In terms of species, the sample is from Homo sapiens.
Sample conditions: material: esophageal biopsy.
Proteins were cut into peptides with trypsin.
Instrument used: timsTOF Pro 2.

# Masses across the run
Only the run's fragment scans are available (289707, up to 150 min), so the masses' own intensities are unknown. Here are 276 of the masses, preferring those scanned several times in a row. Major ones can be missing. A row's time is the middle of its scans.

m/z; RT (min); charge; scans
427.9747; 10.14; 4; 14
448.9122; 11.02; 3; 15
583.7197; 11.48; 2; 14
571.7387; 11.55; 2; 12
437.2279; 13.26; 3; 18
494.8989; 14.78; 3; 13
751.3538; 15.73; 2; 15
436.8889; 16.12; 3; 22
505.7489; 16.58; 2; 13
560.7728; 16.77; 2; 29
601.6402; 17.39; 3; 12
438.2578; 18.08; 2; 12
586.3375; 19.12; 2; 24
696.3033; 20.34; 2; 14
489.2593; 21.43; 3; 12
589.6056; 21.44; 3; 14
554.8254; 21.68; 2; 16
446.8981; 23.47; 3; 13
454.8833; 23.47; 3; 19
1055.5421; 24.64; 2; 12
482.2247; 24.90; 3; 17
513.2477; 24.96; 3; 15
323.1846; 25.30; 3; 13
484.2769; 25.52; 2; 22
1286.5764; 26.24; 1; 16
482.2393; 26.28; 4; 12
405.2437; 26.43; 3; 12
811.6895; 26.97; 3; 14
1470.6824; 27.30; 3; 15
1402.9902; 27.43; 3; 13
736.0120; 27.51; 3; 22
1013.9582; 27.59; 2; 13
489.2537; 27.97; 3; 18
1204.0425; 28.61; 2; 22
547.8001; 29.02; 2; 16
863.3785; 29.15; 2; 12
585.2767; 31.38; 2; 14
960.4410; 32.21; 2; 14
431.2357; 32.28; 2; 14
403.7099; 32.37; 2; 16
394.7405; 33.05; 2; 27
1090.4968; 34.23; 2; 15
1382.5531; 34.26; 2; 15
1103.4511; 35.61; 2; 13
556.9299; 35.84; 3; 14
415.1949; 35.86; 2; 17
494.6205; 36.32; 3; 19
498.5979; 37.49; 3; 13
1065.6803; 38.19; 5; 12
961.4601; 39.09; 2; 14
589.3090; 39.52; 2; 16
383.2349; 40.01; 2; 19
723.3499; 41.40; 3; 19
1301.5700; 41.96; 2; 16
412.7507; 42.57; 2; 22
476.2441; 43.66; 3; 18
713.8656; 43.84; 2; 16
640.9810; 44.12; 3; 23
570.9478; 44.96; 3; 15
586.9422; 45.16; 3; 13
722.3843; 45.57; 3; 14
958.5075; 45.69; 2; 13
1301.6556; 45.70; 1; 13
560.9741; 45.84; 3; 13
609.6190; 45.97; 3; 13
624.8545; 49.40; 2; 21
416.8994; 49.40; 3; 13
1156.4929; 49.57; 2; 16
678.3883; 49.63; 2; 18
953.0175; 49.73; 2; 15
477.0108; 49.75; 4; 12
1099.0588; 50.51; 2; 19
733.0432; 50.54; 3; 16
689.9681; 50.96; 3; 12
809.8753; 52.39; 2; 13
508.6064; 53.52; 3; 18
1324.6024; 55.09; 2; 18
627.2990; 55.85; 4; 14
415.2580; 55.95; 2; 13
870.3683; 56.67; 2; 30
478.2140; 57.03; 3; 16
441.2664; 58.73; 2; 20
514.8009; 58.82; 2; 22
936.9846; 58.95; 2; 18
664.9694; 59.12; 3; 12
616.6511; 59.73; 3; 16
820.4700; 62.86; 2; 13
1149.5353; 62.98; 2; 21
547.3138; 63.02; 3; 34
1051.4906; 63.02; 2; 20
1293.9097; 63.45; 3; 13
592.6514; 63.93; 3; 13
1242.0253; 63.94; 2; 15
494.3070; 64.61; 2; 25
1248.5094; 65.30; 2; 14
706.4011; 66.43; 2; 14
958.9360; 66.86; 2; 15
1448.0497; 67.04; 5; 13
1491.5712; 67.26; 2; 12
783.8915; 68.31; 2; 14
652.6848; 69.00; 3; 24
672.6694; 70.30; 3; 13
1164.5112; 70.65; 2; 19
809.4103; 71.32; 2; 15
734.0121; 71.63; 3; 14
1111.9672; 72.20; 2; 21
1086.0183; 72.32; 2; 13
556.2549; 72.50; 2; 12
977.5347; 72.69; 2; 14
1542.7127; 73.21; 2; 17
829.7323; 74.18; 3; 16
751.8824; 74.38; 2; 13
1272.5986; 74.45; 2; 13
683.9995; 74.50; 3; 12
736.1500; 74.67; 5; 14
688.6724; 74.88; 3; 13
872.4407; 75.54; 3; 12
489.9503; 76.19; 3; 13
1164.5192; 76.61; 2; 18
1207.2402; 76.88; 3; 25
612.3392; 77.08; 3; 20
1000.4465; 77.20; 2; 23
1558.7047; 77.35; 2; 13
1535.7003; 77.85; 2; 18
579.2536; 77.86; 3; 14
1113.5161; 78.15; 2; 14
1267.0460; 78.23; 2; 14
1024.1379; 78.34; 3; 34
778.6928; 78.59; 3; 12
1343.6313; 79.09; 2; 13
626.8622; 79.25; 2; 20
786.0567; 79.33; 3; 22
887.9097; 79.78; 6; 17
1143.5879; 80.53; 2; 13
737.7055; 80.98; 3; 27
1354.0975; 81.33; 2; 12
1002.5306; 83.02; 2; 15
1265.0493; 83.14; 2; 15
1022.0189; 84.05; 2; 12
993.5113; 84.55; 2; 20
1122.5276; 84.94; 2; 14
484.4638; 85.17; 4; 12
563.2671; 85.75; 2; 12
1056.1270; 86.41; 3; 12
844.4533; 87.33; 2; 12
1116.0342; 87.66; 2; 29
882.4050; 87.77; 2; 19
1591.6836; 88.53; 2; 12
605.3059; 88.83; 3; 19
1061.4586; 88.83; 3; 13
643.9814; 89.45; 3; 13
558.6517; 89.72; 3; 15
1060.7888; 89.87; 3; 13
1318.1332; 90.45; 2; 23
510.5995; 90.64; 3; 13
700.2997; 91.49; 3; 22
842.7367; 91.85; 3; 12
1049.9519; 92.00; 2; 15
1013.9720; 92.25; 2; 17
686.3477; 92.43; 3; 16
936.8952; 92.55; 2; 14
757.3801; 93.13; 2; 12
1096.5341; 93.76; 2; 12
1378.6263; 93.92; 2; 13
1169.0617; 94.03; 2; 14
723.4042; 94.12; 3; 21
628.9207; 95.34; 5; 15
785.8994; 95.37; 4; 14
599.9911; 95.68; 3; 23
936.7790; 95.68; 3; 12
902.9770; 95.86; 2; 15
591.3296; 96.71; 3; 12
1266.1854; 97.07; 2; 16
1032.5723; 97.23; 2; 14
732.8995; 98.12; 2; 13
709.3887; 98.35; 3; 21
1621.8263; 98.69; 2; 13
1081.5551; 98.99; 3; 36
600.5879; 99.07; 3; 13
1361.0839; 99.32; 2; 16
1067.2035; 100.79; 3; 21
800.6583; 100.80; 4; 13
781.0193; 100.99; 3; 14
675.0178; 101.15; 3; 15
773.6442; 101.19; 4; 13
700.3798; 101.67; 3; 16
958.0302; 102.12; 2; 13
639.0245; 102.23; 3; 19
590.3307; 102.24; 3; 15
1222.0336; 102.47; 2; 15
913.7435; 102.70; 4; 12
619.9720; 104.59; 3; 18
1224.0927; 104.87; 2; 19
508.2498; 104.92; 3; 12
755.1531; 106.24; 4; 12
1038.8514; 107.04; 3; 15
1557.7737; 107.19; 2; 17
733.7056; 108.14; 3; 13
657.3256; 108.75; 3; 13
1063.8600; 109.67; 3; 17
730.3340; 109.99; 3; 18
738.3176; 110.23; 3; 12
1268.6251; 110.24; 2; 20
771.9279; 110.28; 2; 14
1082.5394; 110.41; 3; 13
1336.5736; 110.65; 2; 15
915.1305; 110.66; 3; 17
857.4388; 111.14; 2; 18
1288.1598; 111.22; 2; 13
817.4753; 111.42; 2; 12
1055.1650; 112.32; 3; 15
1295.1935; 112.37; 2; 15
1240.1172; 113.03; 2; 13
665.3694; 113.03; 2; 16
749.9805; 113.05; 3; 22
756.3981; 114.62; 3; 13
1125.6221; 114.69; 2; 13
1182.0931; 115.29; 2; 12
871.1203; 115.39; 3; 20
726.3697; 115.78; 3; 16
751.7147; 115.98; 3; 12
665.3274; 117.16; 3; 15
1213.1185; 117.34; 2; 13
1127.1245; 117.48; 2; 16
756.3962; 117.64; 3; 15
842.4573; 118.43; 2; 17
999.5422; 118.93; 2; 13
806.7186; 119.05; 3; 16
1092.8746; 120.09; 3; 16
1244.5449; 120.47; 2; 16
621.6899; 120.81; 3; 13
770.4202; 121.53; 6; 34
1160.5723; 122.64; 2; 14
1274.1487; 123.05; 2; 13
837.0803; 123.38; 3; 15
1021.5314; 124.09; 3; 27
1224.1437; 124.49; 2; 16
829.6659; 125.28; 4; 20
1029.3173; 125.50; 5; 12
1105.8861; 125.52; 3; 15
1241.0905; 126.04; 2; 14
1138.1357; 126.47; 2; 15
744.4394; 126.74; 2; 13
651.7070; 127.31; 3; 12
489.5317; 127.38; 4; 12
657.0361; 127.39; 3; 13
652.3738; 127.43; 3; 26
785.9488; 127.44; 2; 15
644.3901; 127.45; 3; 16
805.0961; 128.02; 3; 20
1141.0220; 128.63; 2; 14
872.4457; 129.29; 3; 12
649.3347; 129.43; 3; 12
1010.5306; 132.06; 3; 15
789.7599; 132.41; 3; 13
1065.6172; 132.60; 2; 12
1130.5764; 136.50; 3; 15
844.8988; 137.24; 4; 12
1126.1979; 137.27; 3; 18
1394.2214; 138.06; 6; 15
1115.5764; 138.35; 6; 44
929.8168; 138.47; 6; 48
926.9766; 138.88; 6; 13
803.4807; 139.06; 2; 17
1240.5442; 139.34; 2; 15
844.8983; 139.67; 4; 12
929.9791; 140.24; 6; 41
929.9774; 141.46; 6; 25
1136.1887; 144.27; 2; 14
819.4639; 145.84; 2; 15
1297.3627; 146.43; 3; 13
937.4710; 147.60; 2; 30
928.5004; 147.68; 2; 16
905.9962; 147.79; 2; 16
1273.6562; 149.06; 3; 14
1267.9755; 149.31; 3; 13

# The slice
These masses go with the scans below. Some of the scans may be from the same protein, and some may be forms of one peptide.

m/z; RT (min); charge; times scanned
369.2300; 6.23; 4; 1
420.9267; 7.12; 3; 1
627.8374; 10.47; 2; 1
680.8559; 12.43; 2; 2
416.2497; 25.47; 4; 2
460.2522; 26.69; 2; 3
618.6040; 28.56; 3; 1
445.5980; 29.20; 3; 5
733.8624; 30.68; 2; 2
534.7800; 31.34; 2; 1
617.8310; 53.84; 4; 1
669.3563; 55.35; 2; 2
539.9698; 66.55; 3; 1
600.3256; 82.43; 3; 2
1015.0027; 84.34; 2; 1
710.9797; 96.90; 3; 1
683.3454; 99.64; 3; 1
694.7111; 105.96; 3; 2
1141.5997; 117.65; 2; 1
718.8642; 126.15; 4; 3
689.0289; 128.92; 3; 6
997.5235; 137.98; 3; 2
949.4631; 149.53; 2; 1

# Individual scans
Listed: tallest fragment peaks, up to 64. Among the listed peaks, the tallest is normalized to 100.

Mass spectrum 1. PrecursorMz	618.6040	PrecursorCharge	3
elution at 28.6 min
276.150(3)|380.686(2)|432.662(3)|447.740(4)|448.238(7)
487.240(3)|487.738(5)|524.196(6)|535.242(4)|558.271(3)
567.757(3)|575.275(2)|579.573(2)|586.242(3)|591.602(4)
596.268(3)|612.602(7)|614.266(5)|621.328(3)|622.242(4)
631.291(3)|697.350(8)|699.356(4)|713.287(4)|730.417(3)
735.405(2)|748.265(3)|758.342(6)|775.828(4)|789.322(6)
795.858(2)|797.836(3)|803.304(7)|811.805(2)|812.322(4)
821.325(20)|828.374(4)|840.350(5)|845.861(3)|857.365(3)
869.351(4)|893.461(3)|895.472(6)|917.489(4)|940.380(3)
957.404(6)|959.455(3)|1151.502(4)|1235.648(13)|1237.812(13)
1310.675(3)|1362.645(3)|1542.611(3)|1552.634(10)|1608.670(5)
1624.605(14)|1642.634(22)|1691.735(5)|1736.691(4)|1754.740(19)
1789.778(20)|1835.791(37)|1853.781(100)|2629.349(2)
Best candidate: VLSEMREQYEAM(+15.99)AEK and an aluminium ion in place of three protons (+23.958 Da), position not fixed by the fragments (40%)
Fragment ions: 1853.781 precursor; 821.325 y13++; 1754.740 y14; 1624.605 y13-NH3; 612.602 precursor-H2O+++; 789.322 y13-CH4SO++; 840.350 y7-NH3; 713.287 y11++; 869.351 y14-NH3++; 1736.691 y14-H2O; 812.322 y13-H2O++; 699.356 b6-NH3; 857.365 y7; 276.150 y2

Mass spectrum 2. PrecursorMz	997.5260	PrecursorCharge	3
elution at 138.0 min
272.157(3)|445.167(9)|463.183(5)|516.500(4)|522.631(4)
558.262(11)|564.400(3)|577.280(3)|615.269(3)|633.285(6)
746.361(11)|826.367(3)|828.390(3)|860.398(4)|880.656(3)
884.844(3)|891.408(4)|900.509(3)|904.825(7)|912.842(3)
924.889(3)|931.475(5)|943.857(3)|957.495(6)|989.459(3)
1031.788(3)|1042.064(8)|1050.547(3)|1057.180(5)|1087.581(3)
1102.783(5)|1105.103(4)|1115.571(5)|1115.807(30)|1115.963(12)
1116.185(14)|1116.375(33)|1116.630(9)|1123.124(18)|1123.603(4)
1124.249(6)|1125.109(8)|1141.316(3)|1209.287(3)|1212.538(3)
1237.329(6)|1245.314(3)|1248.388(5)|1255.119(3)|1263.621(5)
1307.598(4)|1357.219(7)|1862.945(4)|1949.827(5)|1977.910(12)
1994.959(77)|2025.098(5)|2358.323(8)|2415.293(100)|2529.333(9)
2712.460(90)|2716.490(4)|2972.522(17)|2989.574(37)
Best candidate: YDPSIGIYGLDFYVVLGRPGFSIADKK (60%)
Protein: Large ribosomal subunit protein uL5 (RPL11, P62913), if the peptide is right
Fragment ions: 2415.293 y22; 2712.460 y25; 1123.124 y20++; 746.361 b7; 558.262 b5-H2O; 445.167 b4-H2O; 2358.323 y21; 904.825 y25+++; 633.285 b6; 2025.098 y18; 463.183 b4; 891.408 b8-H2O; 272.157 internal-SIA; 615.269 b6-H2O

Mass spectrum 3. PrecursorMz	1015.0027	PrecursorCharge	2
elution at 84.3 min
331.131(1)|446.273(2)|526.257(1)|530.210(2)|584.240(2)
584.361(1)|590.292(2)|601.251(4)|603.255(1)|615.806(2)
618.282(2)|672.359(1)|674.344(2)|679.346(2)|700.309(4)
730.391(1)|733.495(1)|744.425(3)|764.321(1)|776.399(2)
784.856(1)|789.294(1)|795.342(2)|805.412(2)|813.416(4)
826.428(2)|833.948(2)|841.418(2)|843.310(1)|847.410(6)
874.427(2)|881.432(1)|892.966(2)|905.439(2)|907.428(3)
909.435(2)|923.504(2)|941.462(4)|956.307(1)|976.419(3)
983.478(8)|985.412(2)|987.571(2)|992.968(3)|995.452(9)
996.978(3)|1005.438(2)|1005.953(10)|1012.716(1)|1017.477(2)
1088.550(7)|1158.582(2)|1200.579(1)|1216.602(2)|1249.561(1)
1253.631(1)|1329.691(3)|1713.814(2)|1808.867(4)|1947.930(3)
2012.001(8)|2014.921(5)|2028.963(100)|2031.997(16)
Best candidate: NSEAQAVIQGALNASETTPK (90%)
Protein: Neuron navigator 1 (NAV1, Q8NEY1)
Fragment ions: 1088.550 y11; 847.410 y8; 813.416 b8; 941.462 b9; 601.251 b6; 700.309 b7; 1329.691 y13; 530.210 b5; 805.412 y16-H2O++; 584.240 b6-NH3; 1216.602 y12; 331.131 b3

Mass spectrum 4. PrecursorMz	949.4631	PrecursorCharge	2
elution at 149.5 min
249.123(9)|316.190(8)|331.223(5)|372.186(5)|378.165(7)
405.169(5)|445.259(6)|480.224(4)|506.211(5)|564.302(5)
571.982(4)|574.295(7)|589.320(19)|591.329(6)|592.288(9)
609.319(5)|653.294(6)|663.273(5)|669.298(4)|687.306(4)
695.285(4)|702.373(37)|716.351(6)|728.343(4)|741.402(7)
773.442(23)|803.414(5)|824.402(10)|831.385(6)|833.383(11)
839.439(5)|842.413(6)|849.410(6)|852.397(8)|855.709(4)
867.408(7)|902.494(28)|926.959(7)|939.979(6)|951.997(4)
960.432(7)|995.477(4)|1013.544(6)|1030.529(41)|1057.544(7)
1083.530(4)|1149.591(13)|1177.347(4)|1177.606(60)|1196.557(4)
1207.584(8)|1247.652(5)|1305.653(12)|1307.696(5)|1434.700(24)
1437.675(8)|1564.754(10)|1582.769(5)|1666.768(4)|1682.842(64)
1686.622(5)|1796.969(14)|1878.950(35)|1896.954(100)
Best candidate: TITFEQFQEALEELAK isolated at M+1 (90%)
Protein: Tubulin polymerization-promoting protein (TPPP, O94811)
Fragment ions: 1896.954 precursor; 1682.842 y14; 1177.606 y10; 1030.529 y9; 902.494 y8; 1434.700 y12; 773.442 y7; 589.320 y5; 1305.653 y11; 833.383 y14-NH3++; 1564.754 y13-NH3; 592.288 b5; 249.123 internal-TF; 1437.675 b12; 316.190 b3; 378.165 internal-TFE; 867.408 b7; 574.295 b5-H2O; 849.410 b7-H2O; 939.979 precursor-H2O++; 564.302 a5; 995.477 b8

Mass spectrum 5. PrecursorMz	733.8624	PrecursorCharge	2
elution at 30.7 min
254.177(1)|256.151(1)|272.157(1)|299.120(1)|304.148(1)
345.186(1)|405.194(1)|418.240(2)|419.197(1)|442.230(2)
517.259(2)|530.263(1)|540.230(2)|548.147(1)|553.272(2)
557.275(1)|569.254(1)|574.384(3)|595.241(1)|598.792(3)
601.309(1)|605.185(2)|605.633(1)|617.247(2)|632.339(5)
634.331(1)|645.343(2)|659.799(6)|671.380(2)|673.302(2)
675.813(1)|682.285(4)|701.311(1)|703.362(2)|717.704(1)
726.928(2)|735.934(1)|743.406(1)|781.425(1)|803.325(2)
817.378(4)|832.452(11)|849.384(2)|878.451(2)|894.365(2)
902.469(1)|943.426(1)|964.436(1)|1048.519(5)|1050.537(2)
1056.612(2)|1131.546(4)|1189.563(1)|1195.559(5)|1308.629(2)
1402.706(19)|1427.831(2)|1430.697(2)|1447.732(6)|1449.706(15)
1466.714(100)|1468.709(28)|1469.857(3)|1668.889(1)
Best candidate: GTIM(+15.99)DTTVDVDKR (90%)
Protein: Dehydrogenase/reductase SDR family member 7B (DHRS7B, Q6IAN0)
Fragment ions: 1466.714 precursor; 832.452 y7; 632.339 y5; 1195.559 y10; 1048.519 y9; 817.378 b8-H2O; 418.240 y3; 1308.629 y11; 419.197 b4; 272.157 b3

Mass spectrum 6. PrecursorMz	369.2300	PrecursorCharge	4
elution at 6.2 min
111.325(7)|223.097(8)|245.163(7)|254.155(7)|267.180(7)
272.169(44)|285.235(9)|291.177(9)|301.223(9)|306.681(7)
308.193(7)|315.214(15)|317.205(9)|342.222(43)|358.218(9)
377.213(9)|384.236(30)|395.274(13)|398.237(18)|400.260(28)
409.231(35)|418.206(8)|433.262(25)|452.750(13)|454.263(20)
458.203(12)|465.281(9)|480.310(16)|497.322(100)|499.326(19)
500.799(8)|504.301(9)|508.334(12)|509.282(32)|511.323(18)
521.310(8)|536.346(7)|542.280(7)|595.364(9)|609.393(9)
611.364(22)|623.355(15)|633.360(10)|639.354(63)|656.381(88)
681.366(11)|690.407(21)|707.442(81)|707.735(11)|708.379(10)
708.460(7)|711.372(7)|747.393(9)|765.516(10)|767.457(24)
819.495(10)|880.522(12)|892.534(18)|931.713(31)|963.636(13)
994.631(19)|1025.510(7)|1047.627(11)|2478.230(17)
Best candidate: GRKPAEKPLPKPR (99%)
Protein: Hepatoma-derived growth factor-related protein 2 (HDGFL2, Q7Z4V5)
Fragment ions: 497.322 y4; 707.442 y6; 639.354 b6; 272.169 y2; 342.222 b3; 384.236 b7++; 400.260 y3; 767.457 b7; 308.193 internal-PLP

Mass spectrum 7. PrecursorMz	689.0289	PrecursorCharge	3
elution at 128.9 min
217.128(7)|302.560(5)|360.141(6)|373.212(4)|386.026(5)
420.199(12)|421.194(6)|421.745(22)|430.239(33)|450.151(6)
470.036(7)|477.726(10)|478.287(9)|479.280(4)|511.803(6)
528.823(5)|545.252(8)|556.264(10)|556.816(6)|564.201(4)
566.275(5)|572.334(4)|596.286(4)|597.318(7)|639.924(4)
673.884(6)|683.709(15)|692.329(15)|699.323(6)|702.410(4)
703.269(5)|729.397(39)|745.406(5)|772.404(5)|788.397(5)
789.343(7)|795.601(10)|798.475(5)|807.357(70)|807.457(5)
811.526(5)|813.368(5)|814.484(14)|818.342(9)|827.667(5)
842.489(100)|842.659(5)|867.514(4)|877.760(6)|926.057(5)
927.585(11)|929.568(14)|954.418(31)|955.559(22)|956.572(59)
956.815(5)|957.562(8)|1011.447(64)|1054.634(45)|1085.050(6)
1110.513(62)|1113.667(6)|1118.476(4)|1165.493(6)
Best candidate: RPFGISALIVGFDFDGTPR (99%)
Protein: Proteasome subunit alpha type-7 (PSMA7, O14818)
Fragment ions: 842.489 b8; 807.357 y7; 1011.447 y9; 1110.513 y10; 1054.634 b10; 729.397 b7; 430.239 y4; 954.418 y8; 421.745 b8++; 955.559 b9; 692.329 y6; 814.484 a8; 478.287 b9++; 789.343 y7-H2O; 373.212 y3

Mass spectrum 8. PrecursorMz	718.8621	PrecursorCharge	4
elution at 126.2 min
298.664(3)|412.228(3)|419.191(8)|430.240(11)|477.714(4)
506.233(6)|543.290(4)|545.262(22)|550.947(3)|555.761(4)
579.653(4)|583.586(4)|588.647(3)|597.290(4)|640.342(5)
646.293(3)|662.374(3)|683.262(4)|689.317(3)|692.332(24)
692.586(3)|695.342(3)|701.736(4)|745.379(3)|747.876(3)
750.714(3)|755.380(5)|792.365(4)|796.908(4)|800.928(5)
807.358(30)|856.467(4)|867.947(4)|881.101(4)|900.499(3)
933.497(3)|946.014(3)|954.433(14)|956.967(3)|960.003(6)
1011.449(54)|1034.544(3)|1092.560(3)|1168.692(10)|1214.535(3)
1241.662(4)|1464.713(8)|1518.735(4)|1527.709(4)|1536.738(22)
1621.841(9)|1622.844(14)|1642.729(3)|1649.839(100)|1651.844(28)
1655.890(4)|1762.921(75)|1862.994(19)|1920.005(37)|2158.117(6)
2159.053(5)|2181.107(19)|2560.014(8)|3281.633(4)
Best candidate: YTQSNGR(+0.98)RPFGISALIVGFDFDGTPR (45%); alternatively YTQSNGRR(+0.98)PFGISALIVGFDFDGTPR (25%); alternatively YTQSN(+0.98)GRRPFGISALIVGFDFDGTPR (15%)
Positional isomers that this scan does not fully resolve.
Protein: Proteasome subunit alpha type-7 (PSMA7, O14818)
Fragment ions (top candidate): 1649.839 b15; 1762.921 b16; 1011.449 y9; 807.358 y7; 692.332 y6; 545.262 y5; 1536.738 b14; 2181.107 b20; 954.433 y8; 1622.844 a15 M+1; 430.240 y4; 1621.841 a15; 419.191 internal-VGFD; 960.003 b18++; 506.233 y9++; 640.342 b18+++; 1518.735 b14-H2O; 477.714 y8++; 555.761 y10++; 412.228 y4-H2O; 747.876 y14++

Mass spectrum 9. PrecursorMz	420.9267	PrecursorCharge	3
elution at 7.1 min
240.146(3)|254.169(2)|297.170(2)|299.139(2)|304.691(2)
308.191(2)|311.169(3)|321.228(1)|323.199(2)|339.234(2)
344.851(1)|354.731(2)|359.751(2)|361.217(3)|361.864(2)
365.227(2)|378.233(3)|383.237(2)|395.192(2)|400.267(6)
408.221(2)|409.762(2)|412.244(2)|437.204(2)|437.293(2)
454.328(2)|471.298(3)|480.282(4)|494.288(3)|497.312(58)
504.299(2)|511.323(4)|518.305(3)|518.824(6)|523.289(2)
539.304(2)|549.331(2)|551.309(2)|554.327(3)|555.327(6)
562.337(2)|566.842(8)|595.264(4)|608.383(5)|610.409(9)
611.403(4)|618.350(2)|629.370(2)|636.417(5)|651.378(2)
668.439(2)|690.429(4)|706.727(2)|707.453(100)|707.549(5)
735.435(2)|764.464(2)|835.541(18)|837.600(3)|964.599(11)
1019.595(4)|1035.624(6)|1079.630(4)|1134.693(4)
Compared with scan 6, this peptide measures about 213.13 Da lighter. Shared peaks include scan 6's y3, y4 and y6. Shifted by that mass: scan 6's b7 to 554.327 (b5 here).
Best candidate: KPAEKPLPKPR (99%)
Protein: Hepatoma-derived growth factor-related protein 2 (HDGFL2, Q7Z4V5)
Fragment ions: 707.453 y6; 497.312 y4; 835.541 y7; 964.599 y8; 610.409 y5; 566.842 y10++; 400.267 y3; 1035.624 y9; 690.429 y6-NH3; 554.327 b5; 378.233 y10+++; 409.762 y7-NH3++; 523.289 internal-PAEKP; 651.378 b6; 383.237 y3-NH3; 408.221 b4-H2O; 764.464 b7

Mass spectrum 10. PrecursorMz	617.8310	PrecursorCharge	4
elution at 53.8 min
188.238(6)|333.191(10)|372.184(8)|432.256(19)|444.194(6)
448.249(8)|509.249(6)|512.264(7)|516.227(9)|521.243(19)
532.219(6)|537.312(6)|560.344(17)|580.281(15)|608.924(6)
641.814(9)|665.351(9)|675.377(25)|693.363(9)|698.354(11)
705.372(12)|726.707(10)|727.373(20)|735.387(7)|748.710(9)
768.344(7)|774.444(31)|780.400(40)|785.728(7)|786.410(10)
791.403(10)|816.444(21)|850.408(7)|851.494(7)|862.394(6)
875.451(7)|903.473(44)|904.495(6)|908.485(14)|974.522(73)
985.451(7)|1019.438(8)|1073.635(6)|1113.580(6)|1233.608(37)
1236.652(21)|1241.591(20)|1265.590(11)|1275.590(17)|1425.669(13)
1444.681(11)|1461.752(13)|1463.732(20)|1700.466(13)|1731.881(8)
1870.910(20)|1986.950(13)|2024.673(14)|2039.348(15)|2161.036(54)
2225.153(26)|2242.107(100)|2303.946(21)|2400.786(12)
Best candidate: IIGAKDHASIQM(+15.99)NVAEVDKVTGR (99%)
Protein: Small ribosomal subunit protein eS21 (RPS21, P63220)
Fragment ions: 2242.107 y21; 974.522 y9; 903.473 y8; 774.444 y7; 675.377 y6; 1870.910 y17; 432.256 y4; 560.344 y5; 705.372 y19+++; 698.354 b13++; 333.191 y3; 372.184 internal-GAKD; 785.728 y22+++

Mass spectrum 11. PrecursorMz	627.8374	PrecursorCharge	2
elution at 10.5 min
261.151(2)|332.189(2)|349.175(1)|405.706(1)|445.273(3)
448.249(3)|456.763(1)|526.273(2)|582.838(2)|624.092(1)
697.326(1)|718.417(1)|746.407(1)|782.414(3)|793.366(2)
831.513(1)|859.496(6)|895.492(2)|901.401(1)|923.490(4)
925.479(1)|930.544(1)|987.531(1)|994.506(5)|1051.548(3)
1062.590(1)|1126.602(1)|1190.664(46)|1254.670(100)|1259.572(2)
Best candidate: RM(+15.99)GHAGAIIAGGK (90%)
Protein: Succinate--CoA ligase [ADP/GDP-forming] subunit alpha, mitochondrial (SUCLG1, P53597)
Fragment ions: 1254.670 precursor; 994.506 b10; 923.490 b9; 445.273 y5; 1051.548 b11; 332.189 y4; 895.492 a9; 526.273 b11++; 261.151 y3; 793.366 b8-NH3; 405.706 b8++; 697.326 b7

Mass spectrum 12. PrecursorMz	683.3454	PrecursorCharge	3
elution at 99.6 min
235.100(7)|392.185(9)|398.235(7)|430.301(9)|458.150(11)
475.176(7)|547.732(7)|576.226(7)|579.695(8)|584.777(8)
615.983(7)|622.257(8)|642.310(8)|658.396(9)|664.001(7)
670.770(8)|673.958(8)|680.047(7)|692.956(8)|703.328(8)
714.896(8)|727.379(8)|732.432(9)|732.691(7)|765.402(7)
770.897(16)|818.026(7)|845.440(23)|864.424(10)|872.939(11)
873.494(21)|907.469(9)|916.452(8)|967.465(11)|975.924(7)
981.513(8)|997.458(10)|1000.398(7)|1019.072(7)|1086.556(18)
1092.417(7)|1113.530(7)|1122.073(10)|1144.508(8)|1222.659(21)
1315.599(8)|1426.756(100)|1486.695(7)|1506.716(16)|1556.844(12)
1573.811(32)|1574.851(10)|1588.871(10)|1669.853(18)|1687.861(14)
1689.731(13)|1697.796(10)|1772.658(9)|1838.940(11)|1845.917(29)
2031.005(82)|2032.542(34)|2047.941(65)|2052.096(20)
Best candidate: SDTGNFGFGIQEHIDLGIK (85%)
Protein: Large ribosomal subunit protein uL5 (RPL11, P62913)
Fragment ions: 1426.756 y13; 1573.811 y14; 1845.917 y17; 1222.659 y11; 1669.853 y15-H2O; 1687.861 y15; 872.939 y16++; 458.150 b5-NH3; 864.424 y16-NH3++; 658.396 y6; 430.301 y4; 907.469 y8-NH3; 622.257 b6; 475.176 b5; 398.235 y7++; 615.983 y17+++

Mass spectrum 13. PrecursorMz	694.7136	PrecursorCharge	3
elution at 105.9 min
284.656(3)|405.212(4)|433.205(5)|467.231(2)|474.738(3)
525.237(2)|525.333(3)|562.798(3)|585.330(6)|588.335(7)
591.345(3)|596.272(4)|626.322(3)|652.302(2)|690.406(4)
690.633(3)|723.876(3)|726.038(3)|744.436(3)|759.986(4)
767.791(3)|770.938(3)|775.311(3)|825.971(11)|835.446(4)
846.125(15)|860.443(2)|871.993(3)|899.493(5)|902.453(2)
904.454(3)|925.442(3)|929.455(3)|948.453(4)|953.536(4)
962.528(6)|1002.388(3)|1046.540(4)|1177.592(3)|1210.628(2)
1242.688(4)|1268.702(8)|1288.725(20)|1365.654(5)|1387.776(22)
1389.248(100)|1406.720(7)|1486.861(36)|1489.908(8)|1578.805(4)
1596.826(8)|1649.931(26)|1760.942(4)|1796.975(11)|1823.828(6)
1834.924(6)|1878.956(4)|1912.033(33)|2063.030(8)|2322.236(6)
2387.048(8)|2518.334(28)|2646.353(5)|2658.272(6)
Best candidate: GLDFYVVLGRPGFSIADKK (80%)
Protein: Large ribosomal subunit protein uL5 (RPL11, P62913), if the peptide is right
Fragment ions: 1486.861 y14; 1912.033 y17; 1649.931 y15; 1288.725 y12; 1796.975 y16; 588.335 y11++; 962.528 y9; 433.205 b4; 405.212 a4; 596.272 b5

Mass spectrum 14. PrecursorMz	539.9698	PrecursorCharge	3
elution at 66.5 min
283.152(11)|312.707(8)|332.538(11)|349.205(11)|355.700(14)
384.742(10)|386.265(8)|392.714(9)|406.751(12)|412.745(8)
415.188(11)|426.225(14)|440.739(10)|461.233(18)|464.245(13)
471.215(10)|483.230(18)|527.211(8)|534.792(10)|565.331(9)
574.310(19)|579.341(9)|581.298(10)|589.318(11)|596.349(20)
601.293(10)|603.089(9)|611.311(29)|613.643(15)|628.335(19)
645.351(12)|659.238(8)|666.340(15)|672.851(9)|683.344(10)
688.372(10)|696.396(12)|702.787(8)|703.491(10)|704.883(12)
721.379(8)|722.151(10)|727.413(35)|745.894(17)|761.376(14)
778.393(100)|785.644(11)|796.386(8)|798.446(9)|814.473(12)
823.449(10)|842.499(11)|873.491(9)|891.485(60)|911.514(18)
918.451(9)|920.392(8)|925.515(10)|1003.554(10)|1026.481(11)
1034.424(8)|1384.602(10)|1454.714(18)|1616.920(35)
Best candidate: KKQQDVLGFLEANK (90%)
Protein: Adapter SH3BGRL (SH3BGRL, O75368)
Fragment ions: 778.393 y7; 891.485 y8; 727.413 b6; 611.311 b5-NH3; 574.310 y5; 628.335 b5; 461.233 y4; 761.376 y7-NH3; 355.700 b6-NH3++; 823.449 b7-NH3; 471.215 internal-QQDV; 440.739 b8-NH3++; 579.341 b10++; 873.491 y8-H2O; 672.851 y12-NH3++; 721.379 y6

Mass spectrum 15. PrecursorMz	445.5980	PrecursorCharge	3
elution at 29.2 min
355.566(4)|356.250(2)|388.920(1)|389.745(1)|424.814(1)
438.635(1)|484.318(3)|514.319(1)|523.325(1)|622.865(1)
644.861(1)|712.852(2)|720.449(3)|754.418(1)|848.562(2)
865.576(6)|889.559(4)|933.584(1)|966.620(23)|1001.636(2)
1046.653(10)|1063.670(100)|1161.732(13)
Best candidate: GDVPTKRPPVLR (90%)
Protein: Large ribosomal subunit protein eL8 (RPL7A, P62424)
Fragment ions: 1063.670 y9; 966.620 y8; 1046.653 y9-NH3; 865.576 y7; 720.449 y6-NH3; 484.318 y4; 523.325 y9-H2O++; 754.418 b7

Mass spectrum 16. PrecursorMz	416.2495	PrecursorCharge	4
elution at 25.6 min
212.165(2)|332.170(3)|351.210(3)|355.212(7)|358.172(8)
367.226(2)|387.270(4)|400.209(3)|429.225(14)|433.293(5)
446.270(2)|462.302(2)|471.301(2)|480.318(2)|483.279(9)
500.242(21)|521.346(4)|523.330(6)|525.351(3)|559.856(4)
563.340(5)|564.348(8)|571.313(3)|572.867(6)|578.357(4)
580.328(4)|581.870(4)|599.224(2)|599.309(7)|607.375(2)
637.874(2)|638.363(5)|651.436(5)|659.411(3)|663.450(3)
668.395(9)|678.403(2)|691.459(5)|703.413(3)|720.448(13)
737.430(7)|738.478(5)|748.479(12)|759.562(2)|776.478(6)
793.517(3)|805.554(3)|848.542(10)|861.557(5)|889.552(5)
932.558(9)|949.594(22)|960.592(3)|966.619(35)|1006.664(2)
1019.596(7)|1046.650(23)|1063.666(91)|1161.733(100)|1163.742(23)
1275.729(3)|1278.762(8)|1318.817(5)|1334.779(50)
Best candidate: AAGKGDVPTKRPPVLR (90%)
Protein: Large ribosomal subunit protein eL8 (RPL7A, P62424)
Fragment ions: 1063.666 y9; 1334.779 y12; 966.619 y8; 1046.650 y9-NH3; 949.594 y8-NH3; 500.242 b6; 720.448 y6-NH3; 848.542 y7-NH3; 564.348 y5-NH3; 358.172 internal-GKGD; 599.309 b7; 572.867 y10-H2O++; 523.330 y9-H2O++; 433.293 y7++; 638.363 b13++; 581.870 y10++; 387.270 y3; 1275.729 b13; 571.313 a7; 351.210 internal-RPP

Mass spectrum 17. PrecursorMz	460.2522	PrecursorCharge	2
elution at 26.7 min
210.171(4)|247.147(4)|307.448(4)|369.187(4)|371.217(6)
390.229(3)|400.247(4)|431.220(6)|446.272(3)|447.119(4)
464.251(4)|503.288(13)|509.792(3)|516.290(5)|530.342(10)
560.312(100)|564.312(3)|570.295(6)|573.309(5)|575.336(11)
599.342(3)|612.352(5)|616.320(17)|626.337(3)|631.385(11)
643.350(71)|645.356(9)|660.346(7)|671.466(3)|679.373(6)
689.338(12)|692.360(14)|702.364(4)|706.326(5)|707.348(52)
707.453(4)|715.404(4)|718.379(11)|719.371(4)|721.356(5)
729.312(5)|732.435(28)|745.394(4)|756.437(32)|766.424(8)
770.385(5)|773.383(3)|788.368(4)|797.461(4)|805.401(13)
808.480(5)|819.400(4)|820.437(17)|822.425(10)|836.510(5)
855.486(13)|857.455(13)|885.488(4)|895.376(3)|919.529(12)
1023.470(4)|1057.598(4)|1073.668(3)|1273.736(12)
Best candidate: VLM(+15.99)GGTLGR (99%)
Protein: Epithelial splicing regulatory protein 2 (ESRP2, Q9H6T0)
Fragment ions: 560.312 y6; 643.350 y7-CH4SO; 707.348 y7; 756.437 y8-CH4SO; 820.437 y8; 503.288 y5; 689.338 y7-H2O; 745.394 b8; 446.272 y4

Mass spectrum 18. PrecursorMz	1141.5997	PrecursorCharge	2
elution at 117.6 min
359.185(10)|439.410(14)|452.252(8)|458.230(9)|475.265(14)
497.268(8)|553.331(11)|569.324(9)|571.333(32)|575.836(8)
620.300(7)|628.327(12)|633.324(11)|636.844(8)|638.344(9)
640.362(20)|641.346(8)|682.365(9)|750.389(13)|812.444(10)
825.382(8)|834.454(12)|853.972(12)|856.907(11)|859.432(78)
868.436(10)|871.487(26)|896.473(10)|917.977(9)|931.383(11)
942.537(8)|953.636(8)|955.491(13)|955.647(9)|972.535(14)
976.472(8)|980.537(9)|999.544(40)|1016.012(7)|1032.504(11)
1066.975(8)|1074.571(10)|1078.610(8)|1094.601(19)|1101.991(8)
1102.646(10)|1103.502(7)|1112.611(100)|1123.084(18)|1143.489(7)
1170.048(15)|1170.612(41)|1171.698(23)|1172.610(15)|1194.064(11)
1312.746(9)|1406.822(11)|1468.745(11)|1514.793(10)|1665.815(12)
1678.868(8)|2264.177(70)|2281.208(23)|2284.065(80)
Best candidate: LGLLMGTGAQGLREEVHTMLR (60%)
Protein: Anaphase-promoting complex subunit 2 (ANAPC2, Q9UJX6), if the peptide is right
Fragment ions: 1112.611 b12; 1170.612 y9; 999.544 b11; 1094.601 b12-H2O; 1468.745 y12; 868.436 y7-NH3

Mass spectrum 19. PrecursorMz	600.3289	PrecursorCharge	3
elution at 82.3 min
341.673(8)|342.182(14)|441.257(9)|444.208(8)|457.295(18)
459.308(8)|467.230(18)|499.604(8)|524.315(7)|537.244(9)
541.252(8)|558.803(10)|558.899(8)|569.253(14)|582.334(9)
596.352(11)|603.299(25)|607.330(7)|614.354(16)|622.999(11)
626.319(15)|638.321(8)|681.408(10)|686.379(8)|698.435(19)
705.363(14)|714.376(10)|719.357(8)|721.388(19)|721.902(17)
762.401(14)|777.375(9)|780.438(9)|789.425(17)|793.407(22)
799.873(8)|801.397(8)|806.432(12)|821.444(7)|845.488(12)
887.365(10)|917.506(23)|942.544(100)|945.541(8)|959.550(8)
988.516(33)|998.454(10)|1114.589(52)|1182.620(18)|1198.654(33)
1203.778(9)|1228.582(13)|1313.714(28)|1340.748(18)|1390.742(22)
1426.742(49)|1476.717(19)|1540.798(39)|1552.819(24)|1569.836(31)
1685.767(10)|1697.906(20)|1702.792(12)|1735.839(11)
Best candidate: ASAQTLLGDPFLQPGKR (90%)
Protein: Mitogen-activated protein kinase kinase kinase 6 (MAP3K6, O95382)
Fragment ions: 942.544 y8; 1114.589 y10; 1569.836 y14; 1552.819 y14-NH3; 698.435 y6; 1340.748 y12; 457.295 y4; 614.354 y11++; 845.488 y7; 681.408 y6-NH3

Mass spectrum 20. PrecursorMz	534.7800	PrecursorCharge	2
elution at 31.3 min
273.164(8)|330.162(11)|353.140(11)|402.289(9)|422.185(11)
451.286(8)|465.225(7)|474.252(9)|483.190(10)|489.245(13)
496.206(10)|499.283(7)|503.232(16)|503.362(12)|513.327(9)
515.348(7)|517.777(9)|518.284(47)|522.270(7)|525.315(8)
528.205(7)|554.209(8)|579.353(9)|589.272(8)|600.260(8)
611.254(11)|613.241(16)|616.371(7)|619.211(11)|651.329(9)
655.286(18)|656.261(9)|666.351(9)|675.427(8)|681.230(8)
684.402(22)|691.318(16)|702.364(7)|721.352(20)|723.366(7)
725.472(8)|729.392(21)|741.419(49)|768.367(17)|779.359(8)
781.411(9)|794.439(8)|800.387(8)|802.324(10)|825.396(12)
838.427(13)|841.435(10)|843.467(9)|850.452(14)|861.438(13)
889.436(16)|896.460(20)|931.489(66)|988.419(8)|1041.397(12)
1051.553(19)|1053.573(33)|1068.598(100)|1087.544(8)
Best candidate: HW(+3.99)GGNVLGPK (90%)
Protein: Large ribosomal subunit protein eL8 (RPL7A, P62424)
Fragment ions: 931.489 y9; 741.419 y8; 684.402 y7; 655.286 b6; 768.367 b7; 825.396 b8; 513.327 y5

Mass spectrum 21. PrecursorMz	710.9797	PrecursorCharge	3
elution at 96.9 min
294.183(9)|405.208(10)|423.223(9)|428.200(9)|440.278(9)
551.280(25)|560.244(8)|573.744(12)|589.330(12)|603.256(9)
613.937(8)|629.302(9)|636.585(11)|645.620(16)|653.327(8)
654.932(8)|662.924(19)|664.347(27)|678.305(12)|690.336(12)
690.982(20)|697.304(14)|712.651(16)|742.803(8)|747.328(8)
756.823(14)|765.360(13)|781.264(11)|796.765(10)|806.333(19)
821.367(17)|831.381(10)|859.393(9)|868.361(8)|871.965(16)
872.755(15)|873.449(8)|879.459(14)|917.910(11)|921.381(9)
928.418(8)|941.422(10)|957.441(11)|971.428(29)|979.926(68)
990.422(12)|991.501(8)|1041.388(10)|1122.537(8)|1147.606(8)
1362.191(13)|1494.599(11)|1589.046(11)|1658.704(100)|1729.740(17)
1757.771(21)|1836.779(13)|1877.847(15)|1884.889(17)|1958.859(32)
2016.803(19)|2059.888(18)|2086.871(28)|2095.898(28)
Best candidate: ATSNVFAM(+15.99)FDQSQIQEFK + an aluminium ion in place of three protons (+23.958 Da) (site open) (90%)
Protein: Myosin regulatory light polypeptide 9 (MYL9, P24844) (or a close relative)
Fragment ions: 1658.704 y13; 979.926 y16++; 1958.859 y16; 551.280 y4; 1757.771 y14; 2059.888 y17; 879.459 y7; 573.744 y9++; 1494.599 y12-NH3; 405.208 y3-H2O; 294.183 y2; 423.223 y3

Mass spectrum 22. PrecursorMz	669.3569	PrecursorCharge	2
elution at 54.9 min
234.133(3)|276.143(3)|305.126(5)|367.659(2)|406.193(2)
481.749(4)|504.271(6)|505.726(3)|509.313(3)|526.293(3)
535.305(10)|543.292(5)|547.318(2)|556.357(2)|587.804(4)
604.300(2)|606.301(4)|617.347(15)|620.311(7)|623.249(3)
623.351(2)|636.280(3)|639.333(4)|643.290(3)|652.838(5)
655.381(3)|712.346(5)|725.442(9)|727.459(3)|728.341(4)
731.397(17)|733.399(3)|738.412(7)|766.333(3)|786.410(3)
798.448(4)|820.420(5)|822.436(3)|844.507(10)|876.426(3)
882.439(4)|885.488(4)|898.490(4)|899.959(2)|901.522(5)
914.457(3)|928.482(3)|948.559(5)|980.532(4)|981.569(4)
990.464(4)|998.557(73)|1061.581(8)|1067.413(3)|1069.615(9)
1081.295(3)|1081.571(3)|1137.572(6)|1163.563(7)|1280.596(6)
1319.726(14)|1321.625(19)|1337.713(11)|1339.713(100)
Best candidate: none found

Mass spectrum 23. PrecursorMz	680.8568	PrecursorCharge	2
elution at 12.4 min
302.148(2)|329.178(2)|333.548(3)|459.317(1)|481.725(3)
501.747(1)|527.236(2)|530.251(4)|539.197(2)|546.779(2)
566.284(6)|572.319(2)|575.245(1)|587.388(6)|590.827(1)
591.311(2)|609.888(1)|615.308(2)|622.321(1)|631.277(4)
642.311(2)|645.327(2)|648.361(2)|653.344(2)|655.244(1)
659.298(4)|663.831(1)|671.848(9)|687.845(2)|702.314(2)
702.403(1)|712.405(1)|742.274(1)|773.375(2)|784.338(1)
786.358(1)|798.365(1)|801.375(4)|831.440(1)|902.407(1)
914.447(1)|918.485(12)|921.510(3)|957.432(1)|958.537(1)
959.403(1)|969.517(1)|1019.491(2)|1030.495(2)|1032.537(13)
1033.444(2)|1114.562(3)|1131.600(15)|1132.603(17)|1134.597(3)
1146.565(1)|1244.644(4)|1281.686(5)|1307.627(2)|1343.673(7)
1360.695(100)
Best candidate: TQVNSEDKGALAK (99%)
Protein: Large ribosomal subunit protein eL8 (RPL7A, P62424)
Fragment ions: 1360.695 precursor; 1132.603 y11 M+1; 1131.600 y11; 1032.537 y10; 918.485 y9; 671.848 precursor-H2O++; 587.388 y6; 659.298 b6; 530.251 b5; 1114.562 y11-NH3; 329.178 b3; 1030.495 b10; 902.407 b8; 702.403 y7

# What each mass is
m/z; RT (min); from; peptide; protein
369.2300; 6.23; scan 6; GRKPAEKPLPKPR; HDGFL2
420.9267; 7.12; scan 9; KPAEKPLPKPR; HDGFL2
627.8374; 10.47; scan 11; RM(+15.99)GHAGAIIAGGK; SUCLG1
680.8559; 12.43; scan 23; TQVNSEDKGALAK; RPL7A
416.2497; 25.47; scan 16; AAGKGDVPTKRPPVLR; RPL7A
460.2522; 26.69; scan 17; VLM(+15.99)GGTLGR; ESRP2
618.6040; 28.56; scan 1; VLSEMREQYEAM(+15.99)AEK and an aluminium ion in place of three protons (+23.958 Da), position not fixed by the fragments (only a guess); -
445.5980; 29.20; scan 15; GDVPTKRPPVLR; RPL7A
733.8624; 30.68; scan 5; GTIM(+15.99)DTTVDVDKR; DHRS7B
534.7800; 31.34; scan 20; HW(+3.99)GGNVLGPK; RPL7A
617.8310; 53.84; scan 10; IIGAKDHASIQM(+15.99)NVAEVDKVTGR; RPS21
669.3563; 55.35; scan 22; no label; -
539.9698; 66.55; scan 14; KKQQDVLGFLEANK; SH3BGRL
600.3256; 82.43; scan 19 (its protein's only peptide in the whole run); ASAQTLLGDPFLQPGKR; MAP3K6 (rests on one peptide)
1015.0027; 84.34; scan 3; NSEAQAVIQGALNASETTPK; NAV1
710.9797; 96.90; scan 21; ATSNVFAM(+15.99)FDQSQIQEFK plus an aluminium ion in place of three protons (+23.958 Da), site not determined; MYL9 (or a close relative)
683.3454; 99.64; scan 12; SDTGNFGFGIQEHIDLGIK; RPL11
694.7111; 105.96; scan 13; GLDFYVVLGRPGFSIADKK (uncertain); RPL11, if the peptide is right
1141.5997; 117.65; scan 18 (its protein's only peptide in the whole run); LGLLMGTGAQGLREEVHTMLR (uncertain); ANAPC2, if the peptide is right (rests on one peptide)
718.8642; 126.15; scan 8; YTQSNGR(+0.98)RPFGISALIVGFDFDGTPR (site uncertain); PSMA7
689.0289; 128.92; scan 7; RPFGISALIVGFDFDGTPR; PSMA7
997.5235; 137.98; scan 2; YDPSIGIYGLDFYVVLGRPGFSIADKK (uncertain); RPL11, if the peptide is right
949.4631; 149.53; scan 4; TITFEQFQEALEELAK isolated at M+1; TPPP

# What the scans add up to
- Scans 6 and 9: 2 peptides of Hepatoma-derived growth factor-related protein 2 (HDGFL2, Q7Z4V5). These scans cover residues 276-288 of its 671 residues.
- Scans 7 and 8: 2 peptides of Proteasome subunit alpha type-7 (PSMA7, O14818). These scans cover residues 118-143 of its 248 residues.
- Scans 15, 16, 20 and 23: 4 peptides of Large ribosomal subunit protein eL8 (RPL7A, P62424). These scans cover residues 122-137, 205-217 and 236-245 of its 266 residues.